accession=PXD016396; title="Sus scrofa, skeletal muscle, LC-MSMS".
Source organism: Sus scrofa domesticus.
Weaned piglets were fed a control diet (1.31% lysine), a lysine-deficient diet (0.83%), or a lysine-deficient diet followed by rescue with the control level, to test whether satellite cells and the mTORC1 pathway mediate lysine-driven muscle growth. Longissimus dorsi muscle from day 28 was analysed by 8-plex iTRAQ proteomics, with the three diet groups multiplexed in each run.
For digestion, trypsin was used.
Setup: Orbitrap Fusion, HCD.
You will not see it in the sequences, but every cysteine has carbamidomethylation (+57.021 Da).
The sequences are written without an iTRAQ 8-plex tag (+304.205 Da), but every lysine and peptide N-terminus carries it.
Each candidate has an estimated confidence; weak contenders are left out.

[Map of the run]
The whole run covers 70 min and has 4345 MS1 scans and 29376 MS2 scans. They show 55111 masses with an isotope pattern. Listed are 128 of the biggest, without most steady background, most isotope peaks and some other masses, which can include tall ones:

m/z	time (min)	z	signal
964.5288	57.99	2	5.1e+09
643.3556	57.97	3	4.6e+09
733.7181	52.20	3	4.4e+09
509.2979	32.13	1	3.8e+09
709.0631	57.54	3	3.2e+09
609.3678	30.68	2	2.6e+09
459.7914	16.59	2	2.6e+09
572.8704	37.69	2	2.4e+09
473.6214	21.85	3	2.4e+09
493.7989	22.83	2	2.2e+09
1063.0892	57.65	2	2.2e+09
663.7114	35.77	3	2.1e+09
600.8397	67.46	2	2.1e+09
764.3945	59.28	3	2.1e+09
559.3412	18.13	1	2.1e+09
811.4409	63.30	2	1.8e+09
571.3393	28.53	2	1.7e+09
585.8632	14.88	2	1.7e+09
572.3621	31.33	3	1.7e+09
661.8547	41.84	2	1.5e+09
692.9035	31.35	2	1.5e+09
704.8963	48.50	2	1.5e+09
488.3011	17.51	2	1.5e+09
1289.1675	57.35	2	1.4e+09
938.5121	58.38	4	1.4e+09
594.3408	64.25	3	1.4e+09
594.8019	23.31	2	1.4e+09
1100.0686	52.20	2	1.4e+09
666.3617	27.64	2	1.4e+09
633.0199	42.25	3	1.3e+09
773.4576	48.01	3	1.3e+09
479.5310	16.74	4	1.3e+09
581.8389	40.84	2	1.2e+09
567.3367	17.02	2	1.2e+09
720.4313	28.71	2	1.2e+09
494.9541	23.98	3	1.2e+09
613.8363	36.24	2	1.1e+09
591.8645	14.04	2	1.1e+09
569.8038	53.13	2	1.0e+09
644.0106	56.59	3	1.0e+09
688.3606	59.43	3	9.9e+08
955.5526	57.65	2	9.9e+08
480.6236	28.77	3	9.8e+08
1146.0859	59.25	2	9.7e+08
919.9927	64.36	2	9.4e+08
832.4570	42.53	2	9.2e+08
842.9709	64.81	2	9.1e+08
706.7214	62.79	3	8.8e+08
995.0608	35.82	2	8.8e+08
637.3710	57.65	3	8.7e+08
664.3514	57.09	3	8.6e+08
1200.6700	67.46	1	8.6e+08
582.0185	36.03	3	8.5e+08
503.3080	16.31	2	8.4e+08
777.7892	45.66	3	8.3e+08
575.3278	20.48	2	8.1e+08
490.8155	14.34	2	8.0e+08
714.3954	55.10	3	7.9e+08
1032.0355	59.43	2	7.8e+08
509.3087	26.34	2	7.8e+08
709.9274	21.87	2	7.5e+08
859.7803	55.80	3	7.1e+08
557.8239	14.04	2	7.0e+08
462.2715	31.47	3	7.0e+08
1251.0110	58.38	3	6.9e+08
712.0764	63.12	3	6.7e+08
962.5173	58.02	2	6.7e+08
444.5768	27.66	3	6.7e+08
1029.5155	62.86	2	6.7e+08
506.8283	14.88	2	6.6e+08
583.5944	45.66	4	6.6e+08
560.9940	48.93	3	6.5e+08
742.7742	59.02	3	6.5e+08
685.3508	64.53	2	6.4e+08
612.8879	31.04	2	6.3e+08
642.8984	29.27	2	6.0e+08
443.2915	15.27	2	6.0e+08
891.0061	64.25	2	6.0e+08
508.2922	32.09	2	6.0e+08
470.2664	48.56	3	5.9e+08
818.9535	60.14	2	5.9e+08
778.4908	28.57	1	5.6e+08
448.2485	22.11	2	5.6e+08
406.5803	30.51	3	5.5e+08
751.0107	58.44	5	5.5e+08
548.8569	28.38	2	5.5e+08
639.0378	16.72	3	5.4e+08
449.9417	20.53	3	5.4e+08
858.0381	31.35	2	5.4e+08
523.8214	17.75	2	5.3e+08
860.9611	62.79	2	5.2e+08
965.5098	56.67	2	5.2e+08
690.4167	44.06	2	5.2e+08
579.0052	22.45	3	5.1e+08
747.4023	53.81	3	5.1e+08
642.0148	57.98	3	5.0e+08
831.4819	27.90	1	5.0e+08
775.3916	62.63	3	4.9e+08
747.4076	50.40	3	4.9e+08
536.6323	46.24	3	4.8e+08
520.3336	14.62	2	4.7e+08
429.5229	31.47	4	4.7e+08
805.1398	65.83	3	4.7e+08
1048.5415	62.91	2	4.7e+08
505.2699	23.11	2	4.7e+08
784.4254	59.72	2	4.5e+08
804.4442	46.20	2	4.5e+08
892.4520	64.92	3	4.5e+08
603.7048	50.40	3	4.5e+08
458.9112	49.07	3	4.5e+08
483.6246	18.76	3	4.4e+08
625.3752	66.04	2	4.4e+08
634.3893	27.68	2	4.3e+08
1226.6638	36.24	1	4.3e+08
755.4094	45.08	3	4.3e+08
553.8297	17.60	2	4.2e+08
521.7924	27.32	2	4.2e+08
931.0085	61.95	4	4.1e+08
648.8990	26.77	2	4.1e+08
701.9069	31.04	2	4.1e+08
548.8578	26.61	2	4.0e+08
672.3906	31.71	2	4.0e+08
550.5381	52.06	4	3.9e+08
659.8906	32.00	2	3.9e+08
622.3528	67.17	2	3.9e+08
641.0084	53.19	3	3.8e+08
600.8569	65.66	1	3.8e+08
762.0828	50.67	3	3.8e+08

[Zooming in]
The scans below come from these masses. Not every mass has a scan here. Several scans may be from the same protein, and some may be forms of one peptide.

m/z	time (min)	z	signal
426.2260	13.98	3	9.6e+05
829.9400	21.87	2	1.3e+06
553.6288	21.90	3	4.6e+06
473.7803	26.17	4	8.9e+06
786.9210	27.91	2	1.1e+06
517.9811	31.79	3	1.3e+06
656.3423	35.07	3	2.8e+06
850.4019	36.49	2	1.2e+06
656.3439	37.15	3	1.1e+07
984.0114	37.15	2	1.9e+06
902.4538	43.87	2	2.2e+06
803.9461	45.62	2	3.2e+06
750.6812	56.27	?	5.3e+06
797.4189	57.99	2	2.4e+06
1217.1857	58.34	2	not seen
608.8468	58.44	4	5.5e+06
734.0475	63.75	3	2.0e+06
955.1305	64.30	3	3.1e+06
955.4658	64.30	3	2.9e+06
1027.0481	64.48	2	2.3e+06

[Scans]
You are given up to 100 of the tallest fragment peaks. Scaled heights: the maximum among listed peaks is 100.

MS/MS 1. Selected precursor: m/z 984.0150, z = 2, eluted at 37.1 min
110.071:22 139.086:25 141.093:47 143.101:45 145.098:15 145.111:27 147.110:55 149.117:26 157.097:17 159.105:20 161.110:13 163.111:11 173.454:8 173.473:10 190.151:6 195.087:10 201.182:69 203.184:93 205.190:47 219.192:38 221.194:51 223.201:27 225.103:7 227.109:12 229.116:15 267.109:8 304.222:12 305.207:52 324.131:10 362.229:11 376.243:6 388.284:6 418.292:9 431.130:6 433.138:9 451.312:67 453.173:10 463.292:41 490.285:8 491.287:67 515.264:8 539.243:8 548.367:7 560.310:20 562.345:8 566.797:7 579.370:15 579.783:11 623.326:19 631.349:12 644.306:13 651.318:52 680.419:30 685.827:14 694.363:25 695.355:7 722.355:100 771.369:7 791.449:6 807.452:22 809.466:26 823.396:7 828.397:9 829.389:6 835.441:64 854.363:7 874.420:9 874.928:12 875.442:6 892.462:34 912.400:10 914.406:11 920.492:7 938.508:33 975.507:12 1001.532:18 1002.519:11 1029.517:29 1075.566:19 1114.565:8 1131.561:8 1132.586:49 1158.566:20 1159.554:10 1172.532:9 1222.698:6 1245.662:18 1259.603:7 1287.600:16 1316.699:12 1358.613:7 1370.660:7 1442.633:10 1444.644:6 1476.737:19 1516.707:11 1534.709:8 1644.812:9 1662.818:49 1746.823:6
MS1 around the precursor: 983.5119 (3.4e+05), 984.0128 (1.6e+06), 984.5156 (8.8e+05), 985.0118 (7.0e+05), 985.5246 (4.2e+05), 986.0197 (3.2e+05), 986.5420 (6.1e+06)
Matched peaks:
m/z 110.071: H immonium
m/z 195.087: internal GH
m/z 267.109: internal HE
m/z 324.131: internal GHE
m/z 451.312: y1
m/z 453.173: internal GHEE
m/z 463.292: a1
m/z 491.287: b1
m/z 515.264: b6++
m/z 562.345: y2-NH3
m/z 566.797: y7++
m/z 579.370: y2
m/z 579.783: b7++
m/z 623.326: a2
m/z 644.306: b8++
m/z 651.318: b2
m/z 680.419: y3
m/z 685.827: b9-H2O++
m/z 694.363: a3
m/z 722.355: b3
m/z 791.449: y4-H2O
m/z 809.466: y4
m/z 835.441: b4
m/z 892.462: b5
m/z 920.492: y5-H2O
m/z 938.508: y5
m/z 975.507: prec-NH3++
m/z 1029.517: b6
m/z 1075.566: y6
m/z 1114.565: y7-H2O
m/z 1132.586: y7
m/z 1158.566: b7
m/z 1245.662: y8
m/z 1259.603: a8
m/z 1287.600: b8
m/z 1316.699: y9
m/z 1370.660: b9-H2O
m/z 1476.737: y10
m/z 1516.707: b10
Peptide candidates: {"WCAIGHEETQK": 0.99}
From: Serotransferrin (TF, P09571)

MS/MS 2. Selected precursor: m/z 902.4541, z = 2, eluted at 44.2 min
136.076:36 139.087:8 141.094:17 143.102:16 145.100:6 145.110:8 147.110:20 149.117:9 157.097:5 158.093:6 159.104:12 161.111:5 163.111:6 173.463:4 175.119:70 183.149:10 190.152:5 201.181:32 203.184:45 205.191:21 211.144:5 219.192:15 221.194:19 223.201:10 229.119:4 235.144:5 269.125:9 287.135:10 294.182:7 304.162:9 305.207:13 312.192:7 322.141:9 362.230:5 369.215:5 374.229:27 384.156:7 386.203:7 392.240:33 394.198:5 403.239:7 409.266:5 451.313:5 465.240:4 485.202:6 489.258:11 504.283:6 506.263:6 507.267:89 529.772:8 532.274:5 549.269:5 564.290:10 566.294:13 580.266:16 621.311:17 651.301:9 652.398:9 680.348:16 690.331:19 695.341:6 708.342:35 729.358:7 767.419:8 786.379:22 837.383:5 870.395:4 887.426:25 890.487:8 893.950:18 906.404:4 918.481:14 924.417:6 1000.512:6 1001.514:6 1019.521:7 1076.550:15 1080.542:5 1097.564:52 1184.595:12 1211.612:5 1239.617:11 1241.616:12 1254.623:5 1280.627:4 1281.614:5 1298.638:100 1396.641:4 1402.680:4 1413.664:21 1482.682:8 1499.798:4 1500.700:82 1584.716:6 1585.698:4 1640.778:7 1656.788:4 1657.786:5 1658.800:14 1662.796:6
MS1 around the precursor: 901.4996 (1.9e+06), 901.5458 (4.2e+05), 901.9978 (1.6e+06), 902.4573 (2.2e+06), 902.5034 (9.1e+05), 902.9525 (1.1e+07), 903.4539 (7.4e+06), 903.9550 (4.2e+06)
Matched peaks:
m/z 451.313: y1
m/z 465.240: b1
m/z 580.266: b2
m/z 651.301: b3
m/z 652.398: y4
m/z 767.419: y5
m/z 837.383: b4
m/z 893.950: prec-NH3++
m/z 906.404: b5-H2O
m/z 924.417: b5
Peptide candidates: {"CDAWSIN(deam)SGGK": 0.80}
From: Serotransferrin (TF, P09571), if the peptide is right

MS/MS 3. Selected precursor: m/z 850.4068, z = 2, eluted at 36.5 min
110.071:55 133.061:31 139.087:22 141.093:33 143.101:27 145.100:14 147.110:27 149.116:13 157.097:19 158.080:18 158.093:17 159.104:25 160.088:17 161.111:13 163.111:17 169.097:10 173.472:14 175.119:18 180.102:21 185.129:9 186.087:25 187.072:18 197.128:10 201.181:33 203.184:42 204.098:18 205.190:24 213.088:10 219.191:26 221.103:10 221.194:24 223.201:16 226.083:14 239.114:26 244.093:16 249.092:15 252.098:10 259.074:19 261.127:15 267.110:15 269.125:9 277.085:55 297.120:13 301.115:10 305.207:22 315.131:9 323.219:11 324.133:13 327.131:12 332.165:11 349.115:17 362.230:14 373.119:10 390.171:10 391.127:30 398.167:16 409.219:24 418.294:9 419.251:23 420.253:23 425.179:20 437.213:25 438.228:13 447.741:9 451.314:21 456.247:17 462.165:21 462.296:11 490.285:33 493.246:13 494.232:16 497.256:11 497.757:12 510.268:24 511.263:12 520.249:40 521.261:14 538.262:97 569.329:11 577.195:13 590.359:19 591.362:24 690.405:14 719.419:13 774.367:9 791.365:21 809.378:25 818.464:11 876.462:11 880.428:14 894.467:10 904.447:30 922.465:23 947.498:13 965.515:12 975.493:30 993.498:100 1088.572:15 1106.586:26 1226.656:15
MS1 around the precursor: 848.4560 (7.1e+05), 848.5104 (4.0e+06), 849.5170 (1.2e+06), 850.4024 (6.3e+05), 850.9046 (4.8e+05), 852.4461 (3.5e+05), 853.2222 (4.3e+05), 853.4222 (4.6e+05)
Matched peaks: -
Peptide candidates: unidentified

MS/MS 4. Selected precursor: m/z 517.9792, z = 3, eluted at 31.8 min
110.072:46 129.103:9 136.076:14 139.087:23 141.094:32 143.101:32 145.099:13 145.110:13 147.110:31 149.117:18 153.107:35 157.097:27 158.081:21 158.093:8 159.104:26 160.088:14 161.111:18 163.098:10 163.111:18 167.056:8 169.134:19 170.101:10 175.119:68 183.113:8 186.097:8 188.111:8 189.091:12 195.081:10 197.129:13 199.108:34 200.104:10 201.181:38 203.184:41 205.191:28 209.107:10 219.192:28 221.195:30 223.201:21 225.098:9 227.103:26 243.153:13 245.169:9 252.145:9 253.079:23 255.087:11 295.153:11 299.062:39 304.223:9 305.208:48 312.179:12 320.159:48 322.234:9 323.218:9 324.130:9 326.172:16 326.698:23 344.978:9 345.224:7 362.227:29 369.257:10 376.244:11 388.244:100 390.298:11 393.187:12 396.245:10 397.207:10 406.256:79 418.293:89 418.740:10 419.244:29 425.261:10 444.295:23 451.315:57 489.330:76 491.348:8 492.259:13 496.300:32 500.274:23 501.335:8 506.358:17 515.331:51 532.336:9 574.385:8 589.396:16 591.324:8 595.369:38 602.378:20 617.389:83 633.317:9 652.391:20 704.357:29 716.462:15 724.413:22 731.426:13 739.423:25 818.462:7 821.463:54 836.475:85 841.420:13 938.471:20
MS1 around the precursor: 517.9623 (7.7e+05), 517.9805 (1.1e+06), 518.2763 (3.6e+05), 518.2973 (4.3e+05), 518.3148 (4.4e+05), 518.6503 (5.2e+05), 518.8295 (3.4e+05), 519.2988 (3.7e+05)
Matched peaks:
m/z 110.072: H immonium
m/z 158.093: y1-NH3
m/z 175.119: y1
m/z 326.698: y6++
m/z 345.224: y3
m/z 390.298: a1
m/z 393.187: internal PSHA
m/z 418.293: b1
m/z 418.740: y8++
m/z 444.295: y4
m/z 489.330: b2
m/z 492.259: internal PSHAV
m/z 515.331: y5
m/z 589.396: a3
m/z 591.324: internal PSHAVV
m/z 617.389: b3
m/z 652.391: y6
m/z 716.462: b4
m/z 739.423: y7
m/z 818.462: y8-H2O
m/z 836.475: y8
Peptide candidates: {"LAQVPSHAVVAR": 0.99}
From: Serotransferrin (TF, P09571) (or a close relative)

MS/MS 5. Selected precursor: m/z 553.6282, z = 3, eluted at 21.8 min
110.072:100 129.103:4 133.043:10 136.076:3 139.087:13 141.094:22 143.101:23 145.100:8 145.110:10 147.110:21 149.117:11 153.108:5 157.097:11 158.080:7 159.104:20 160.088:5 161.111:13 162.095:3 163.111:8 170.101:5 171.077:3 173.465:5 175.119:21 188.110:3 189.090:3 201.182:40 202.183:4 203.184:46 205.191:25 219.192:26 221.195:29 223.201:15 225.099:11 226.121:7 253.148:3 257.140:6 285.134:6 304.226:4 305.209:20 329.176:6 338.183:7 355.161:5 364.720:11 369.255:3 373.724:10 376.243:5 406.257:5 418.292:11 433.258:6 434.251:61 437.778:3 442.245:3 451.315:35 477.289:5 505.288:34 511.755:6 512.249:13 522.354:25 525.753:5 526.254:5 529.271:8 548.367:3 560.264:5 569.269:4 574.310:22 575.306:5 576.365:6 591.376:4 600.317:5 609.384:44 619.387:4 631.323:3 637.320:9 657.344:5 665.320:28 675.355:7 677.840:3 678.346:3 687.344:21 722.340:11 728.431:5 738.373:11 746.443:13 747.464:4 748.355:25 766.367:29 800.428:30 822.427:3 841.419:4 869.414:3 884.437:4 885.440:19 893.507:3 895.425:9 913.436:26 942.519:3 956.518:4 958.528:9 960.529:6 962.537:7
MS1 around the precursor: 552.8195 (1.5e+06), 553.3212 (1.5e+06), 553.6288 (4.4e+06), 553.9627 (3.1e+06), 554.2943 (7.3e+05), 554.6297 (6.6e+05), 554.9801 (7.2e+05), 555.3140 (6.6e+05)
Matched peaks:
m/z 110.072: H immonium
m/z 133.043: C(cam) immonium
m/z 305.209: whole tag
m/z 364.720: y4-H2O++
m/z 373.724: y4++
m/z 406.257: a1
m/z 434.251: b1
m/z 451.315: y1
m/z 477.289: a2
m/z 505.288: b2
m/z 522.354: y2
m/z 525.753: b6++
m/z 526.254: b6++ isotope
m/z 560.264: b7-H2O++
m/z 569.269: b7++
m/z 591.376: y3-H2O
m/z 609.384: y3
m/z 637.320: a3
m/z 665.320: b3
m/z 728.431: y4-H2O
m/z 738.373: a4
m/z 746.443: y4
m/z 748.355: b4-H2O
m/z 766.367: b4
m/z 885.440: a5
m/z 893.507: y5
m/z 895.425: b5-H2O
m/z 913.436: b5
Peptide candidates: {"EACTFHSAK": 0.99}
From: Serotransferrin (TF, P09571)

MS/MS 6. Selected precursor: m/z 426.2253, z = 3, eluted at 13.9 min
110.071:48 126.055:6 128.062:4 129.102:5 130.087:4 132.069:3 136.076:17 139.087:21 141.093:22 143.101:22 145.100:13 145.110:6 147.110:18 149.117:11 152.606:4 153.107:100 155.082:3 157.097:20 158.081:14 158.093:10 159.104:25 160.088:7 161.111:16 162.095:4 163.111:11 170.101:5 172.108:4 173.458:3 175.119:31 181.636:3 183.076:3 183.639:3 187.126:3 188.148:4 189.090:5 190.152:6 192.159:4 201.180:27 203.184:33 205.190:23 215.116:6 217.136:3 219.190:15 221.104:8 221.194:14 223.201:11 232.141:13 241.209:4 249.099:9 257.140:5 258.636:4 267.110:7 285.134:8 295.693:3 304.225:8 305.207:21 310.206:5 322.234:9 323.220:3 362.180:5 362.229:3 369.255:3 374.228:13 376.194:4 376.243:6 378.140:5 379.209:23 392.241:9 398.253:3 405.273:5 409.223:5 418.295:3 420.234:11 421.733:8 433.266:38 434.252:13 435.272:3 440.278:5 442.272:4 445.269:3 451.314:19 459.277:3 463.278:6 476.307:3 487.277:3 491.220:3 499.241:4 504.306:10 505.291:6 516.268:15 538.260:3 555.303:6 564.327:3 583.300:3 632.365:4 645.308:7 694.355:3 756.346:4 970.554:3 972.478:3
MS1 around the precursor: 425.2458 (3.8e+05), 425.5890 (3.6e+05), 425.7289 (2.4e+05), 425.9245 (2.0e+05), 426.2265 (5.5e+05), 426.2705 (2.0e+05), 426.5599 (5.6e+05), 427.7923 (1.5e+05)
Matched peaks:
m/z 110.071: H immonium
m/z 158.093: y1-NH3
m/z 175.119: y1
m/z 215.116: y2-NH3
m/z 232.141: y2
m/z 258.636: y4++
m/z 362.180: y3-NH3
m/z 379.209: y3
m/z 405.273: a1
m/z 433.266: b1
m/z 476.307: a2
m/z 487.277: b2-NH3
m/z 499.241: y4-NH3
m/z 504.306: b2
m/z 516.268: y4
m/z 632.365: b3
m/z 645.308: y5
m/z 756.346: y6-NH3
Peptide candidates: {"QAQEHFGR": 0.99}
From: Serotransferrin (TF, P09571)

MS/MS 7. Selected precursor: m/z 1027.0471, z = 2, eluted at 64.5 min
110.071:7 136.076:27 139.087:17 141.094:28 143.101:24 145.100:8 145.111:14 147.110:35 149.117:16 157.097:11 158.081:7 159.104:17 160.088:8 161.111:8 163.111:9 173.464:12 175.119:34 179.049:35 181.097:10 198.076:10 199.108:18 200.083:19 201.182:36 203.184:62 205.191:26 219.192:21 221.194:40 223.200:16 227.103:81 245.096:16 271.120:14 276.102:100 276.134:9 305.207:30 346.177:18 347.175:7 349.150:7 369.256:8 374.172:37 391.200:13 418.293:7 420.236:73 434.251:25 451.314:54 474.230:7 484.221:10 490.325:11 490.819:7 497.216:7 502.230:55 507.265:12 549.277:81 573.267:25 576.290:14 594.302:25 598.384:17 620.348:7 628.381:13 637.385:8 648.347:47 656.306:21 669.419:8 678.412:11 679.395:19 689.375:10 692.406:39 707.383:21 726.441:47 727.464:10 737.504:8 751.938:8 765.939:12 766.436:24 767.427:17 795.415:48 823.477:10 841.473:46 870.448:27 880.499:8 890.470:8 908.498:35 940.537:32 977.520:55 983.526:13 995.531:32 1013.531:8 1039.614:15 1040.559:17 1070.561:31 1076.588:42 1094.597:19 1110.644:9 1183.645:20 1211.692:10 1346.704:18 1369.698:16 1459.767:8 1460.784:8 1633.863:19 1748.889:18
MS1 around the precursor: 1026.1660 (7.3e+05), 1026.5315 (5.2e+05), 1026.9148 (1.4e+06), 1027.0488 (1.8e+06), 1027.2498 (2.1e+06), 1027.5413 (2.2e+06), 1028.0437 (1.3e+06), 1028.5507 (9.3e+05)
Matched peaks:
m/z 136.076: Y immonium
m/z 175.119: y1
m/z 420.236: b1
m/z 507.265: b2
m/z 576.290: b3-H2O
m/z 594.302: b3
m/z 689.375: b4-H2O
m/z 707.383: b4
m/z 870.448: b5
m/z 983.526: b6
m/z 995.531: y8-H2O
m/z 1013.531: y8
m/z 1040.559: b7
m/z 1070.561: y9
m/z 1183.645: y10
m/z 1346.704: y11
m/z 1459.767: y12
m/z 1633.863: y14
m/z 1748.889: b13-NH3
Peptide candidates: {"DSSLYLGYQYVTALR": 0.99}
From: Serotransferrin (TF, P09571)

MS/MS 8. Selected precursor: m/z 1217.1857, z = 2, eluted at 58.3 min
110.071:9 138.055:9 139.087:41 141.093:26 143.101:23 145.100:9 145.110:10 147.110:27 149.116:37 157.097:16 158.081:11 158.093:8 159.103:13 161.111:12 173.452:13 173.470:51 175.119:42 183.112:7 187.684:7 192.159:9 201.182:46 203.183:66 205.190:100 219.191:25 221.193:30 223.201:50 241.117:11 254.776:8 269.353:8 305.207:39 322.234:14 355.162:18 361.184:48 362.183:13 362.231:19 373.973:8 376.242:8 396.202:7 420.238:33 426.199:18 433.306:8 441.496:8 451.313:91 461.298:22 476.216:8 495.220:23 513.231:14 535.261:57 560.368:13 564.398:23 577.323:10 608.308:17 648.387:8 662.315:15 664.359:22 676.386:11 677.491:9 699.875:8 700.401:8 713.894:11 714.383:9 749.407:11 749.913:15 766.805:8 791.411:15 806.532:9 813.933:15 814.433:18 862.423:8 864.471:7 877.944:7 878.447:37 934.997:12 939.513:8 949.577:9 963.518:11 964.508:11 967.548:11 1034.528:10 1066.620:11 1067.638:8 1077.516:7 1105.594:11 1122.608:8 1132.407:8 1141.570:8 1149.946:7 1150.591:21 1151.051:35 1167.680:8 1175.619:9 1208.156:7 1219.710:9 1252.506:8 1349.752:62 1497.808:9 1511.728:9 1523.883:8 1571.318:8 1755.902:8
Matched peaks:
m/z 420.238: b1
m/z 433.306: y1-H2O
m/z 451.313: y1
m/z 535.261: b2
m/z 564.398: y2
m/z 664.359: b6++
m/z 677.491: y3
m/z 713.894: b7++
m/z 749.407: b8++
m/z 749.913: b8++ isotope
m/z 806.532: y4
m/z 813.933: b9++
m/z 814.433: b9++ isotope
m/z 878.447: b10++
m/z 934.997: b11++
m/z 949.577: y11++
m/z 967.548: b3
m/z 1066.620: b4
m/z 1167.680: b5
m/z 1349.752: y9-NH3
m/z 1497.808: b8
m/z 1755.902: b10
Peptide candidates: {"DDKVTCVAEELLK isolated at M+1": 0.99}
From: Serotransferrin (TF, P09571)

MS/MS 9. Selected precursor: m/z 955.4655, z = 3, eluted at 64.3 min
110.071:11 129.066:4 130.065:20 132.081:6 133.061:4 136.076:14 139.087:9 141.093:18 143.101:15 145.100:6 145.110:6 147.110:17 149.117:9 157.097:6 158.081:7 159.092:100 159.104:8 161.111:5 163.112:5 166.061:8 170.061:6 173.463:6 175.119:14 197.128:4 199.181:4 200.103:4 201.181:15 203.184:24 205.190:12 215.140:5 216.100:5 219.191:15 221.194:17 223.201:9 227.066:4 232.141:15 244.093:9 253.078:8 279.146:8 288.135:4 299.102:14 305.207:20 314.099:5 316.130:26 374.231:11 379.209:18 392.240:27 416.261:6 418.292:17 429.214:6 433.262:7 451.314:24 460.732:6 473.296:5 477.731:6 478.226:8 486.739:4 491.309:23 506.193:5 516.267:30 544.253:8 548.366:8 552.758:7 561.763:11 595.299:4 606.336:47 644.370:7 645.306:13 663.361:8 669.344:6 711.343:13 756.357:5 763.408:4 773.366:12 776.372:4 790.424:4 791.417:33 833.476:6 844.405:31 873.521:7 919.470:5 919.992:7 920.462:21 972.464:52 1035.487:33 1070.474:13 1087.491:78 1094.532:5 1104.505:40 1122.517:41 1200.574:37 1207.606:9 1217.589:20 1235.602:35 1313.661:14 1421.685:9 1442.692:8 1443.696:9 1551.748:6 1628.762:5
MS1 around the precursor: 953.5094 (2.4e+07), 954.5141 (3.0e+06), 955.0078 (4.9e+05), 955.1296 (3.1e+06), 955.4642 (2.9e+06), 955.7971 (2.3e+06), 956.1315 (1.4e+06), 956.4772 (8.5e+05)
Matched peaks:
m/z 110.071: H immonium
m/z 159.092: W immonium
m/z 175.119: y1
m/z 200.103: internal QA
m/z 232.141: y2
m/z 244.093: internal N(deam)Q
m/z 288.135: internal WE-CO
m/z 316.130: internal WE
m/z 379.209: y3
m/z 392.240: b1
m/z 429.214: internal IWE
m/z 473.296: b2-H2O
m/z 477.731: y8-H2O++
m/z 478.226: y8-NH3++
m/z 486.739: y8++
m/z 491.309: b2
m/z 516.267: y4
m/z 544.253: y9++
m/z 606.336: b3
m/z 645.306: y5
m/z 663.361: b4
m/z 773.366: y6
m/z 791.417: b5
m/z 844.405: y7
m/z 920.462: b6
m/z 972.464: y8
m/z 1035.487: b7
m/z 1070.474: y9-NH3
m/z 1087.491: y9
m/z 1094.532: a8
m/z 1104.505: b8-H2O
m/z 1122.517: b8
m/z 1200.574: y10
m/z 1207.606: a9
m/z 1217.589: b9-H2O
m/z 1235.602: b9
m/z 1313.661: y11
m/z 1421.685: b10
m/z 1442.692: y12
m/z 1443.696: y12 isotope
m/z 1628.762: y13
Peptide candidates: {"SVDGQEDSIWELLN(deam)QAQEHFGR isolated at M+1": 0.85}
From: Serotransferrin (TF, P09571)

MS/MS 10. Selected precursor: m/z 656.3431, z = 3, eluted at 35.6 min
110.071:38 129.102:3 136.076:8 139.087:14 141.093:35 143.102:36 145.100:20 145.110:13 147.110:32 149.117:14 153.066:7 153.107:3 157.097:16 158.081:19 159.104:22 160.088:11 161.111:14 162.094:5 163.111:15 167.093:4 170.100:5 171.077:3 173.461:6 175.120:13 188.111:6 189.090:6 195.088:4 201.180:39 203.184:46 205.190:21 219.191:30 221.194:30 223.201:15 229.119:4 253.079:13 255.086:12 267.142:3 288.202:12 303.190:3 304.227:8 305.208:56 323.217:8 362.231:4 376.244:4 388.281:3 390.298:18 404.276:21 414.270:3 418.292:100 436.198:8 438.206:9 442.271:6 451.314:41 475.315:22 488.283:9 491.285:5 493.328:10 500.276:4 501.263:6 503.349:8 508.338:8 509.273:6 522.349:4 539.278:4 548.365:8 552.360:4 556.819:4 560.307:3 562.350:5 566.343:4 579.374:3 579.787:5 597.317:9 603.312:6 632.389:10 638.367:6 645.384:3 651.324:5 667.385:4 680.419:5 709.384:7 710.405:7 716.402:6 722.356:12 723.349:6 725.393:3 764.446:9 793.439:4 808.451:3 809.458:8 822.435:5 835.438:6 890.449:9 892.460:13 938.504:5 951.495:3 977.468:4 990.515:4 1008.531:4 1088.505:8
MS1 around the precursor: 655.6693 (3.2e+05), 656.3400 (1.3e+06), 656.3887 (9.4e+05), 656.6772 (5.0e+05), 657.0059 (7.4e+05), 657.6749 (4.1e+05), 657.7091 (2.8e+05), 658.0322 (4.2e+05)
Same neutral mass as scan 1, in a different charge state, but 2 min earlier. Recurring here: scan 1's b4, b5, b7++, y1, y2, y3, y4 and y5.
Matched peaks:
m/z 110.071: H immonium
m/z 451.314: y1
m/z 491.285: b1
m/z 562.350: y2-NH3
m/z 579.374: y2
m/z 579.787: b7++
m/z 651.324: b2
m/z 680.419: y3
m/z 722.356: b3
m/z 809.458: y4
m/z 835.438: b4
m/z 892.460: b5
m/z 938.504: y5
Peptide candidates: {"WCAIGHEETQK": 0.90}
From: Serotransferrin (TF, P09571)

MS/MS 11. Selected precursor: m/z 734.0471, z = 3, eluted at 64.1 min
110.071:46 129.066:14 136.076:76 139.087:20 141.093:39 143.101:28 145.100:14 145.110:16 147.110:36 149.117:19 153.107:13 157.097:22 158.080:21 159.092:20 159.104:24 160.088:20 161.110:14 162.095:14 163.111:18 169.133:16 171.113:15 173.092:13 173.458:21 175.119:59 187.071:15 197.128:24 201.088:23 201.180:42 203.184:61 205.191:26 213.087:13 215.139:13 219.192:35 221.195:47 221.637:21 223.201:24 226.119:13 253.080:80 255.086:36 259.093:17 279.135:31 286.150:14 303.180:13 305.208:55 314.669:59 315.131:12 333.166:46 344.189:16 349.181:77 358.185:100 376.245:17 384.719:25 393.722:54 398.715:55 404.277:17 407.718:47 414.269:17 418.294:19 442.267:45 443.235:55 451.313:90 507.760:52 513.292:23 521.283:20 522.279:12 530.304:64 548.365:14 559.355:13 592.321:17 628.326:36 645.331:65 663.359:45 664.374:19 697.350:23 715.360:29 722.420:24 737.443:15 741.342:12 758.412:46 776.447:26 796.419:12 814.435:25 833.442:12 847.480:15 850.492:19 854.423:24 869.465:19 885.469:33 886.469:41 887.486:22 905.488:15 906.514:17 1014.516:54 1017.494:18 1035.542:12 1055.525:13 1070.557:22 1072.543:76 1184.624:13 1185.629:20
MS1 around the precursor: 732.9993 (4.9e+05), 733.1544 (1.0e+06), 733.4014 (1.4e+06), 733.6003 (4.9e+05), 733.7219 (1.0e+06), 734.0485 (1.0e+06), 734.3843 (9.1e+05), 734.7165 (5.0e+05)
Matched peaks:
m/z 110.071: H immonium
m/z 171.113: internal VA
m/z 173.092: internal AE-CO
m/z 175.119: y1
m/z 187.071: internal AD
m/z 201.088: internal AE
m/z 221.637: b1++
m/z 286.150: y2-NH3
m/z 303.180: y2
m/z 314.669: b3++
m/z 315.131: internal GEQ
m/z 349.181: b4-H2O++
m/z 358.185: b4++
m/z 398.715: b5-H2O++
m/z 407.718: b5++
m/z 414.269: a1
m/z 442.267: b1
m/z 443.235: b6++
m/z 507.760: b7++
m/z 530.304: y4
m/z 628.326: b3
m/z 645.331: y5
m/z 697.350: b4-H2O
m/z 715.360: b4
m/z 758.412: y6
m/z 796.419: b5-H2O
m/z 814.435: b5
m/z 885.469: b6
m/z 886.469: y7
m/z 1014.516: b7
m/z 1055.525: y9-NH3
m/z 1072.543: y9
m/z 1184.624: b9
m/z 1185.629: y10
Peptide candidates: {"HADSVAELGEQIDNLQR isolated at M+1": 0.90}
From: Myosin-1 (MYH1, Q9TV61) (or a close relative)

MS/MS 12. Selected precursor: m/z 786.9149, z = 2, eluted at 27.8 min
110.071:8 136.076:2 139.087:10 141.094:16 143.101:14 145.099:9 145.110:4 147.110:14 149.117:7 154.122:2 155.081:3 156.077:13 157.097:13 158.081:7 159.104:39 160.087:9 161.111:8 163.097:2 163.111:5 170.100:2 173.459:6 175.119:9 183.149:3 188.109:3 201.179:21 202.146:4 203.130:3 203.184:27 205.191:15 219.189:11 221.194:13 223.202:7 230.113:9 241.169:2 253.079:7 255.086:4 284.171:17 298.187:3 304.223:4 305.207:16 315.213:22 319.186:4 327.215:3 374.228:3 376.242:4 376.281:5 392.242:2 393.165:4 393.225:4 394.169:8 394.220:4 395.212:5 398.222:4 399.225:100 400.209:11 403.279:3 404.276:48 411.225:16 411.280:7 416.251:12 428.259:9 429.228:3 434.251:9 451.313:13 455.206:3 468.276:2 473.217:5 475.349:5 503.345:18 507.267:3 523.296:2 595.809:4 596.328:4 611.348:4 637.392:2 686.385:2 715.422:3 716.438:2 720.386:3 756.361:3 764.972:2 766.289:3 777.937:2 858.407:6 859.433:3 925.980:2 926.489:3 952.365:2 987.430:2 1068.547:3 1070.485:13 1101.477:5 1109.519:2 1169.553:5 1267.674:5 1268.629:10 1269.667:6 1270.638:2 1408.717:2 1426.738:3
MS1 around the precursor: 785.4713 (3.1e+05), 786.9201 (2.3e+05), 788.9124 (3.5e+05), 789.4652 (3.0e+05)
Matched peaks:
m/z 376.281: a1
m/z 404.276: b1
m/z 451.313: y1
m/z 475.349: a2
m/z 503.345: b2
m/z 611.348: y2
m/z 715.422: b4
m/z 858.407: y4
m/z 1070.485: y6
m/z 1169.553: y7
Peptide candidates: {"VVPDSCCK": 0.90}
From: CD151 molecule (Raph blood group) (A0A8D0NRK8)

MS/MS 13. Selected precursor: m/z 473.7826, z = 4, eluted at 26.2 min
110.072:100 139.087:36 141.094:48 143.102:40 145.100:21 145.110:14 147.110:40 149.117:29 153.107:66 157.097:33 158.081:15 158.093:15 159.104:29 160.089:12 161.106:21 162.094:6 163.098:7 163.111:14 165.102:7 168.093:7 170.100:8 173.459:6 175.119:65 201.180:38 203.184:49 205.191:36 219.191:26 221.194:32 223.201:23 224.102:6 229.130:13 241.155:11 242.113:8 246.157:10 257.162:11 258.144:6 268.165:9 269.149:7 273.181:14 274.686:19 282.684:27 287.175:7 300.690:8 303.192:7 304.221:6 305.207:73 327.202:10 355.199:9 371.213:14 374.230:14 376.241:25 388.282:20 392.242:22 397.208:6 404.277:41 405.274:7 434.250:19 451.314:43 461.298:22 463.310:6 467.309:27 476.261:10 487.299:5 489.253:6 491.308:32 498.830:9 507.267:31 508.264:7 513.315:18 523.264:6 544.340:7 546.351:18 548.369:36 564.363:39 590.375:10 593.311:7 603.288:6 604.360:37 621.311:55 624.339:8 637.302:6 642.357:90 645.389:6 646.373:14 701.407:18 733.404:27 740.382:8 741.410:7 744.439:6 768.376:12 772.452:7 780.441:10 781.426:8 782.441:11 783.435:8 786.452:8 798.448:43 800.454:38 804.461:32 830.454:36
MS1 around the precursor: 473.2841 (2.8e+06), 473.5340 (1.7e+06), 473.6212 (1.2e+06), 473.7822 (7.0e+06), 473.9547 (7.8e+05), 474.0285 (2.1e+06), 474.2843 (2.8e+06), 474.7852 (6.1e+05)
Matched peaks:
m/z 110.072: H immonium
m/z 158.093: y1-NH3
m/z 175.119: y1
m/z 229.130: y2-NH3
m/z 246.157: y2
m/z 404.277: b1
m/z 463.310: a2
m/z 476.261: y4
m/z 491.308: b2
m/z 646.373: y6
m/z 733.404: y7
m/z 830.454: y8
Peptide candidates: {"VSHKPSGLVMAR isolated at M+2": 0.99}
From: Dual specificity mitogen-activated protein kinase kinase 1 (A0A8D1H8V1)

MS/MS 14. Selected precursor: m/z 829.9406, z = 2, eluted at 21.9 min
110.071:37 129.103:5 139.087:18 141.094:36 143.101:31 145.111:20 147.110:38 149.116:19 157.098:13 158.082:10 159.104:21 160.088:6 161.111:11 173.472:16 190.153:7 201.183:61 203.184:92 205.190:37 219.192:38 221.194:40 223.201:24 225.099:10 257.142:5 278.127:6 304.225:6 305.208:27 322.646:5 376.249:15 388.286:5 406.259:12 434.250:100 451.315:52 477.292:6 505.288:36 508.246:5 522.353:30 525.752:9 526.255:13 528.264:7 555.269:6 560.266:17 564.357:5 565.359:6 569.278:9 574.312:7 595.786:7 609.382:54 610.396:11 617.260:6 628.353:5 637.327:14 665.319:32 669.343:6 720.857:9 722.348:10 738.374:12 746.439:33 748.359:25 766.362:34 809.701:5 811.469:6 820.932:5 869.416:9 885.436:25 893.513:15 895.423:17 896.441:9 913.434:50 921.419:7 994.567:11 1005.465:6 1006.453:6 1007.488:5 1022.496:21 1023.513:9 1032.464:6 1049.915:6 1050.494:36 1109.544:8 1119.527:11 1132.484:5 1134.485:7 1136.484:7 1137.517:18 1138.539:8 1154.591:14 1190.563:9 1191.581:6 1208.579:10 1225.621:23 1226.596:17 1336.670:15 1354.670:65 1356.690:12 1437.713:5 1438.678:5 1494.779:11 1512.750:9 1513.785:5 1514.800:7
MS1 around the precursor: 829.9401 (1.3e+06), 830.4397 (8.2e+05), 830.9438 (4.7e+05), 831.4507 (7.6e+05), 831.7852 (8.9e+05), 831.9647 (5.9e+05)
The same neutral mass as scan 5, in a different charge state and at about the same time. The peaks in common include scan 5's b5, b6++, b7++, y1, y2, y3, y4 and y5.
Matched peaks:
m/z 110.071: H immonium
m/z 406.259: a1
m/z 434.250: b1
m/z 451.315: y1
m/z 477.292: a2
m/z 505.288: b2
m/z 522.353: y2
m/z 525.752: b6++
m/z 560.266: b7-H2O++
m/z 569.278: b7++
m/z 595.786: b8-H2O++
m/z 609.382: y3
m/z 637.327: a3
m/z 665.319: b3
m/z 738.374: a4
m/z 746.439: y4
m/z 748.359: b4-H2O
m/z 766.362: b4
m/z 820.932: prec-H2O++
m/z 885.436: a5
m/z 893.513: y5
m/z 895.423: b5-H2O
m/z 913.434: b5
m/z 994.567: y6
m/z 1022.496: a6
m/z 1032.464: b6-H2O
m/z 1050.494: b6
m/z 1119.527: b7-H2O
m/z 1137.517: b7
m/z 1154.591: y7
m/z 1190.563: b8-H2O
m/z 1208.579: b8
m/z 1225.621: y8
Peptide candidates: {"EACTFHSAK": 0.99}
From: Serotransferrin (TF, P09571)

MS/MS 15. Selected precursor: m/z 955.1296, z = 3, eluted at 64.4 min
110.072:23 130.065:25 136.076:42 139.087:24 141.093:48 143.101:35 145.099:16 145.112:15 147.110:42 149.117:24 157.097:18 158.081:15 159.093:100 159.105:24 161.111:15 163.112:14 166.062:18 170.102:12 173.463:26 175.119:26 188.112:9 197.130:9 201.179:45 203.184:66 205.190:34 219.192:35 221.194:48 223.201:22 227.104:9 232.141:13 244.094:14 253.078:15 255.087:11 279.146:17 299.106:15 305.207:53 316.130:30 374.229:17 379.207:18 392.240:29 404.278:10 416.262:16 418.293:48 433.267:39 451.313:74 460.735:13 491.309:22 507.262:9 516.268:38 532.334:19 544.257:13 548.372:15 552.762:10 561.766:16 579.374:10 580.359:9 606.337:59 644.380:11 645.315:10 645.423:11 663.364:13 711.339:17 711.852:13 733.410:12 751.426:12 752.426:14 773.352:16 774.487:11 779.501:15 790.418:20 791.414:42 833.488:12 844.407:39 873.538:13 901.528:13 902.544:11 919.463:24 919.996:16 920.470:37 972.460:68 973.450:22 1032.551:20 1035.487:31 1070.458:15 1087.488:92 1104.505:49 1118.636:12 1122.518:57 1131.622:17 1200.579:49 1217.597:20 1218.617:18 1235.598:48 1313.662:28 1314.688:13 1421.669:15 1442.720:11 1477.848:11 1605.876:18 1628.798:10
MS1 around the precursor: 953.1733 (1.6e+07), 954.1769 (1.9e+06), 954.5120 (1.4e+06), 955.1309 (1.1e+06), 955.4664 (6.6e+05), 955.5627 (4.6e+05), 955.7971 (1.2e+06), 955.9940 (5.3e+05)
Relative to scan 6, the neutral mass is about 1586.71 Da heavier. Recurring here: that scan's y1, y2, y3, y4 and y5.
Matched peaks:
m/z 110.072: H immonium
m/z 159.093: W immonium
m/z 175.119: y1
m/z 232.141: y2
m/z 379.207: y3
m/z 392.240: b1
m/z 491.309: b2
m/z 516.268: y4
m/z 544.257: y9++
m/z 606.337: b3
m/z 645.315: y5
m/z 663.364: b4
m/z 791.414: b5
m/z 844.407: y7
m/z 920.470: b6
m/z 972.460: y16++
m/z 973.450: y8
m/z 1035.487: b7
m/z 1070.458: y9-NH3
m/z 1087.488: y9
m/z 1104.505: b8-H2O
m/z 1122.518: b8
m/z 1200.579: y10
m/z 1217.597: b9-H2O
m/z 1235.598: b9
m/z 1313.662: y11
m/z 1421.669: b10
m/z 1442.720: y12
m/z 1628.798: y13
Peptide candidates: {"SVDGQEDSIWELLNQ(deam)AQEHFGR": 0.70, "SVDGQEDSIWELLN(deam)QAQEHFGR": 0.25}
Localization is not certain.
From: Serotransferrin (TF, P09571)

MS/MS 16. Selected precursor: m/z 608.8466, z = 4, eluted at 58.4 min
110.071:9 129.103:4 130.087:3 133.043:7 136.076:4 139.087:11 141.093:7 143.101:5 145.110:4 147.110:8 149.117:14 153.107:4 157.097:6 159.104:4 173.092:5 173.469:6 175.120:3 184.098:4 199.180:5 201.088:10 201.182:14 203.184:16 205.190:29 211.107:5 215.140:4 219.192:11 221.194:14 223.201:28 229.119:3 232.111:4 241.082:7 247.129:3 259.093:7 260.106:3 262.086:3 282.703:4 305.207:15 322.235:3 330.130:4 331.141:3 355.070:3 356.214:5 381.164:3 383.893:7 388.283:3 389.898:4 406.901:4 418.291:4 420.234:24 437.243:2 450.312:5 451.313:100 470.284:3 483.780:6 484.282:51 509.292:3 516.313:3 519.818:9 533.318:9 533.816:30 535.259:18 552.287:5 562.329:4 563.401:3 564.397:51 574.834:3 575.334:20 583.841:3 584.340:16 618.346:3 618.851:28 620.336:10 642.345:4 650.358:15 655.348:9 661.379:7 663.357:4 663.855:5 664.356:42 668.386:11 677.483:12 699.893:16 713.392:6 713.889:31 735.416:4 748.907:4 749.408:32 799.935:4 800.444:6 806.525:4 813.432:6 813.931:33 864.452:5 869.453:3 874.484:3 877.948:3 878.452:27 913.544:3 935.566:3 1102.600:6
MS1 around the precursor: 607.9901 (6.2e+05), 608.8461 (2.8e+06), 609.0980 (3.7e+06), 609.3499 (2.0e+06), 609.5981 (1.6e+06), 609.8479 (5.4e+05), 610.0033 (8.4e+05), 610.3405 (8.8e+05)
Matched peaks:
m/z 133.043: C(cam) immonium
m/z 173.092: internal AE-CO
m/z 201.088: internal AE
m/z 232.111: internal CV-CO
m/z 260.106: internal CV
m/z 282.703: y2++
m/z 331.141: internal CVA
m/z 356.214: internal ELL
m/z 420.234: b1
m/z 451.313: y1
m/z 484.282: b3++
m/z 533.816: b4++
m/z 535.259: b2
m/z 564.397: y2
m/z 575.334: b5-H2O++
m/z 584.340: b5++
m/z 655.348: b6-H2O++
m/z 664.356: b6++
m/z 677.483: y3
m/z 713.889: b7++
m/z 749.408: b8++
m/z 806.525: y4
m/z 813.931: b9++
m/z 869.453: b10-H2O++
m/z 878.452: b10++
m/z 935.566: y5
Peptide candidates: {"DDKVTCVAEELLK": 0.99}
From: Serotransferrin (TF, P09571)

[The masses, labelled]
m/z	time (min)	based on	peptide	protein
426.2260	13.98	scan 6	QAQEHFGR	TF
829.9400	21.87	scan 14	EACTFHSAK	TF
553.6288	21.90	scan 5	EACTFHSAK	TF
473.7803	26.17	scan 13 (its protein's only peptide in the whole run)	VSHKPSGLVMAR isolated at M+2	Dual specificity mitogen-activated protein kinase kinase 1 (A0A8D1H8V1) (rests on one peptide)
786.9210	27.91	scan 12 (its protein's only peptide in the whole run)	VVPDSCCK	CD151 molecule (Raph blood group) (A0A8D0NRK8) (rests on one peptide)
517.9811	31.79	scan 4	LAQVPSHAVVAR	TF (or a close relative)
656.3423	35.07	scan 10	WCAIGHEETQK	TF
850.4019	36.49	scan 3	unknown	-
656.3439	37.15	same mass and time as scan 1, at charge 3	WCAIGHEETQK	TF
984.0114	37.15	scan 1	WCAIGHEETQK	TF
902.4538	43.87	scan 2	CDAWSIN(deam)SGGK (uncertain)	TF, if the peptide is right
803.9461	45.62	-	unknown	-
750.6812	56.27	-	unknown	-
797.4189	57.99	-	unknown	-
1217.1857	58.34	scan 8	DDKVTCVAEELLK isolated at M+1	TF
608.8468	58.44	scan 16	DDKVTCVAEELLK	TF
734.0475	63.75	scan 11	HADSVAELGEQIDNLQR isolated at M+1	MYH1 (or a close relative)
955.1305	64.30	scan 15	SVDGQEDSIWELLNQ(deam)AQEHFGR (site uncertain)	TF
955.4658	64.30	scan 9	SVDGQEDSIWELLN(deam)QAQEHFGR isolated at M+1	TF
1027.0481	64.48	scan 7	DSSLYLGYQYVTALR	TF

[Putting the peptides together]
- Scans 1, 4, 5, 6, 7, 8, 9, 10, 14, 15 and 16: 7 peptides of Serotransferrin (TF, P09571). These scans cover residues 247-280, 314-328, 348-358, 600-612 and 680-688 of its 696 residues. 1 of the peptides could also come from a close relative. Scan 2 may belong here too.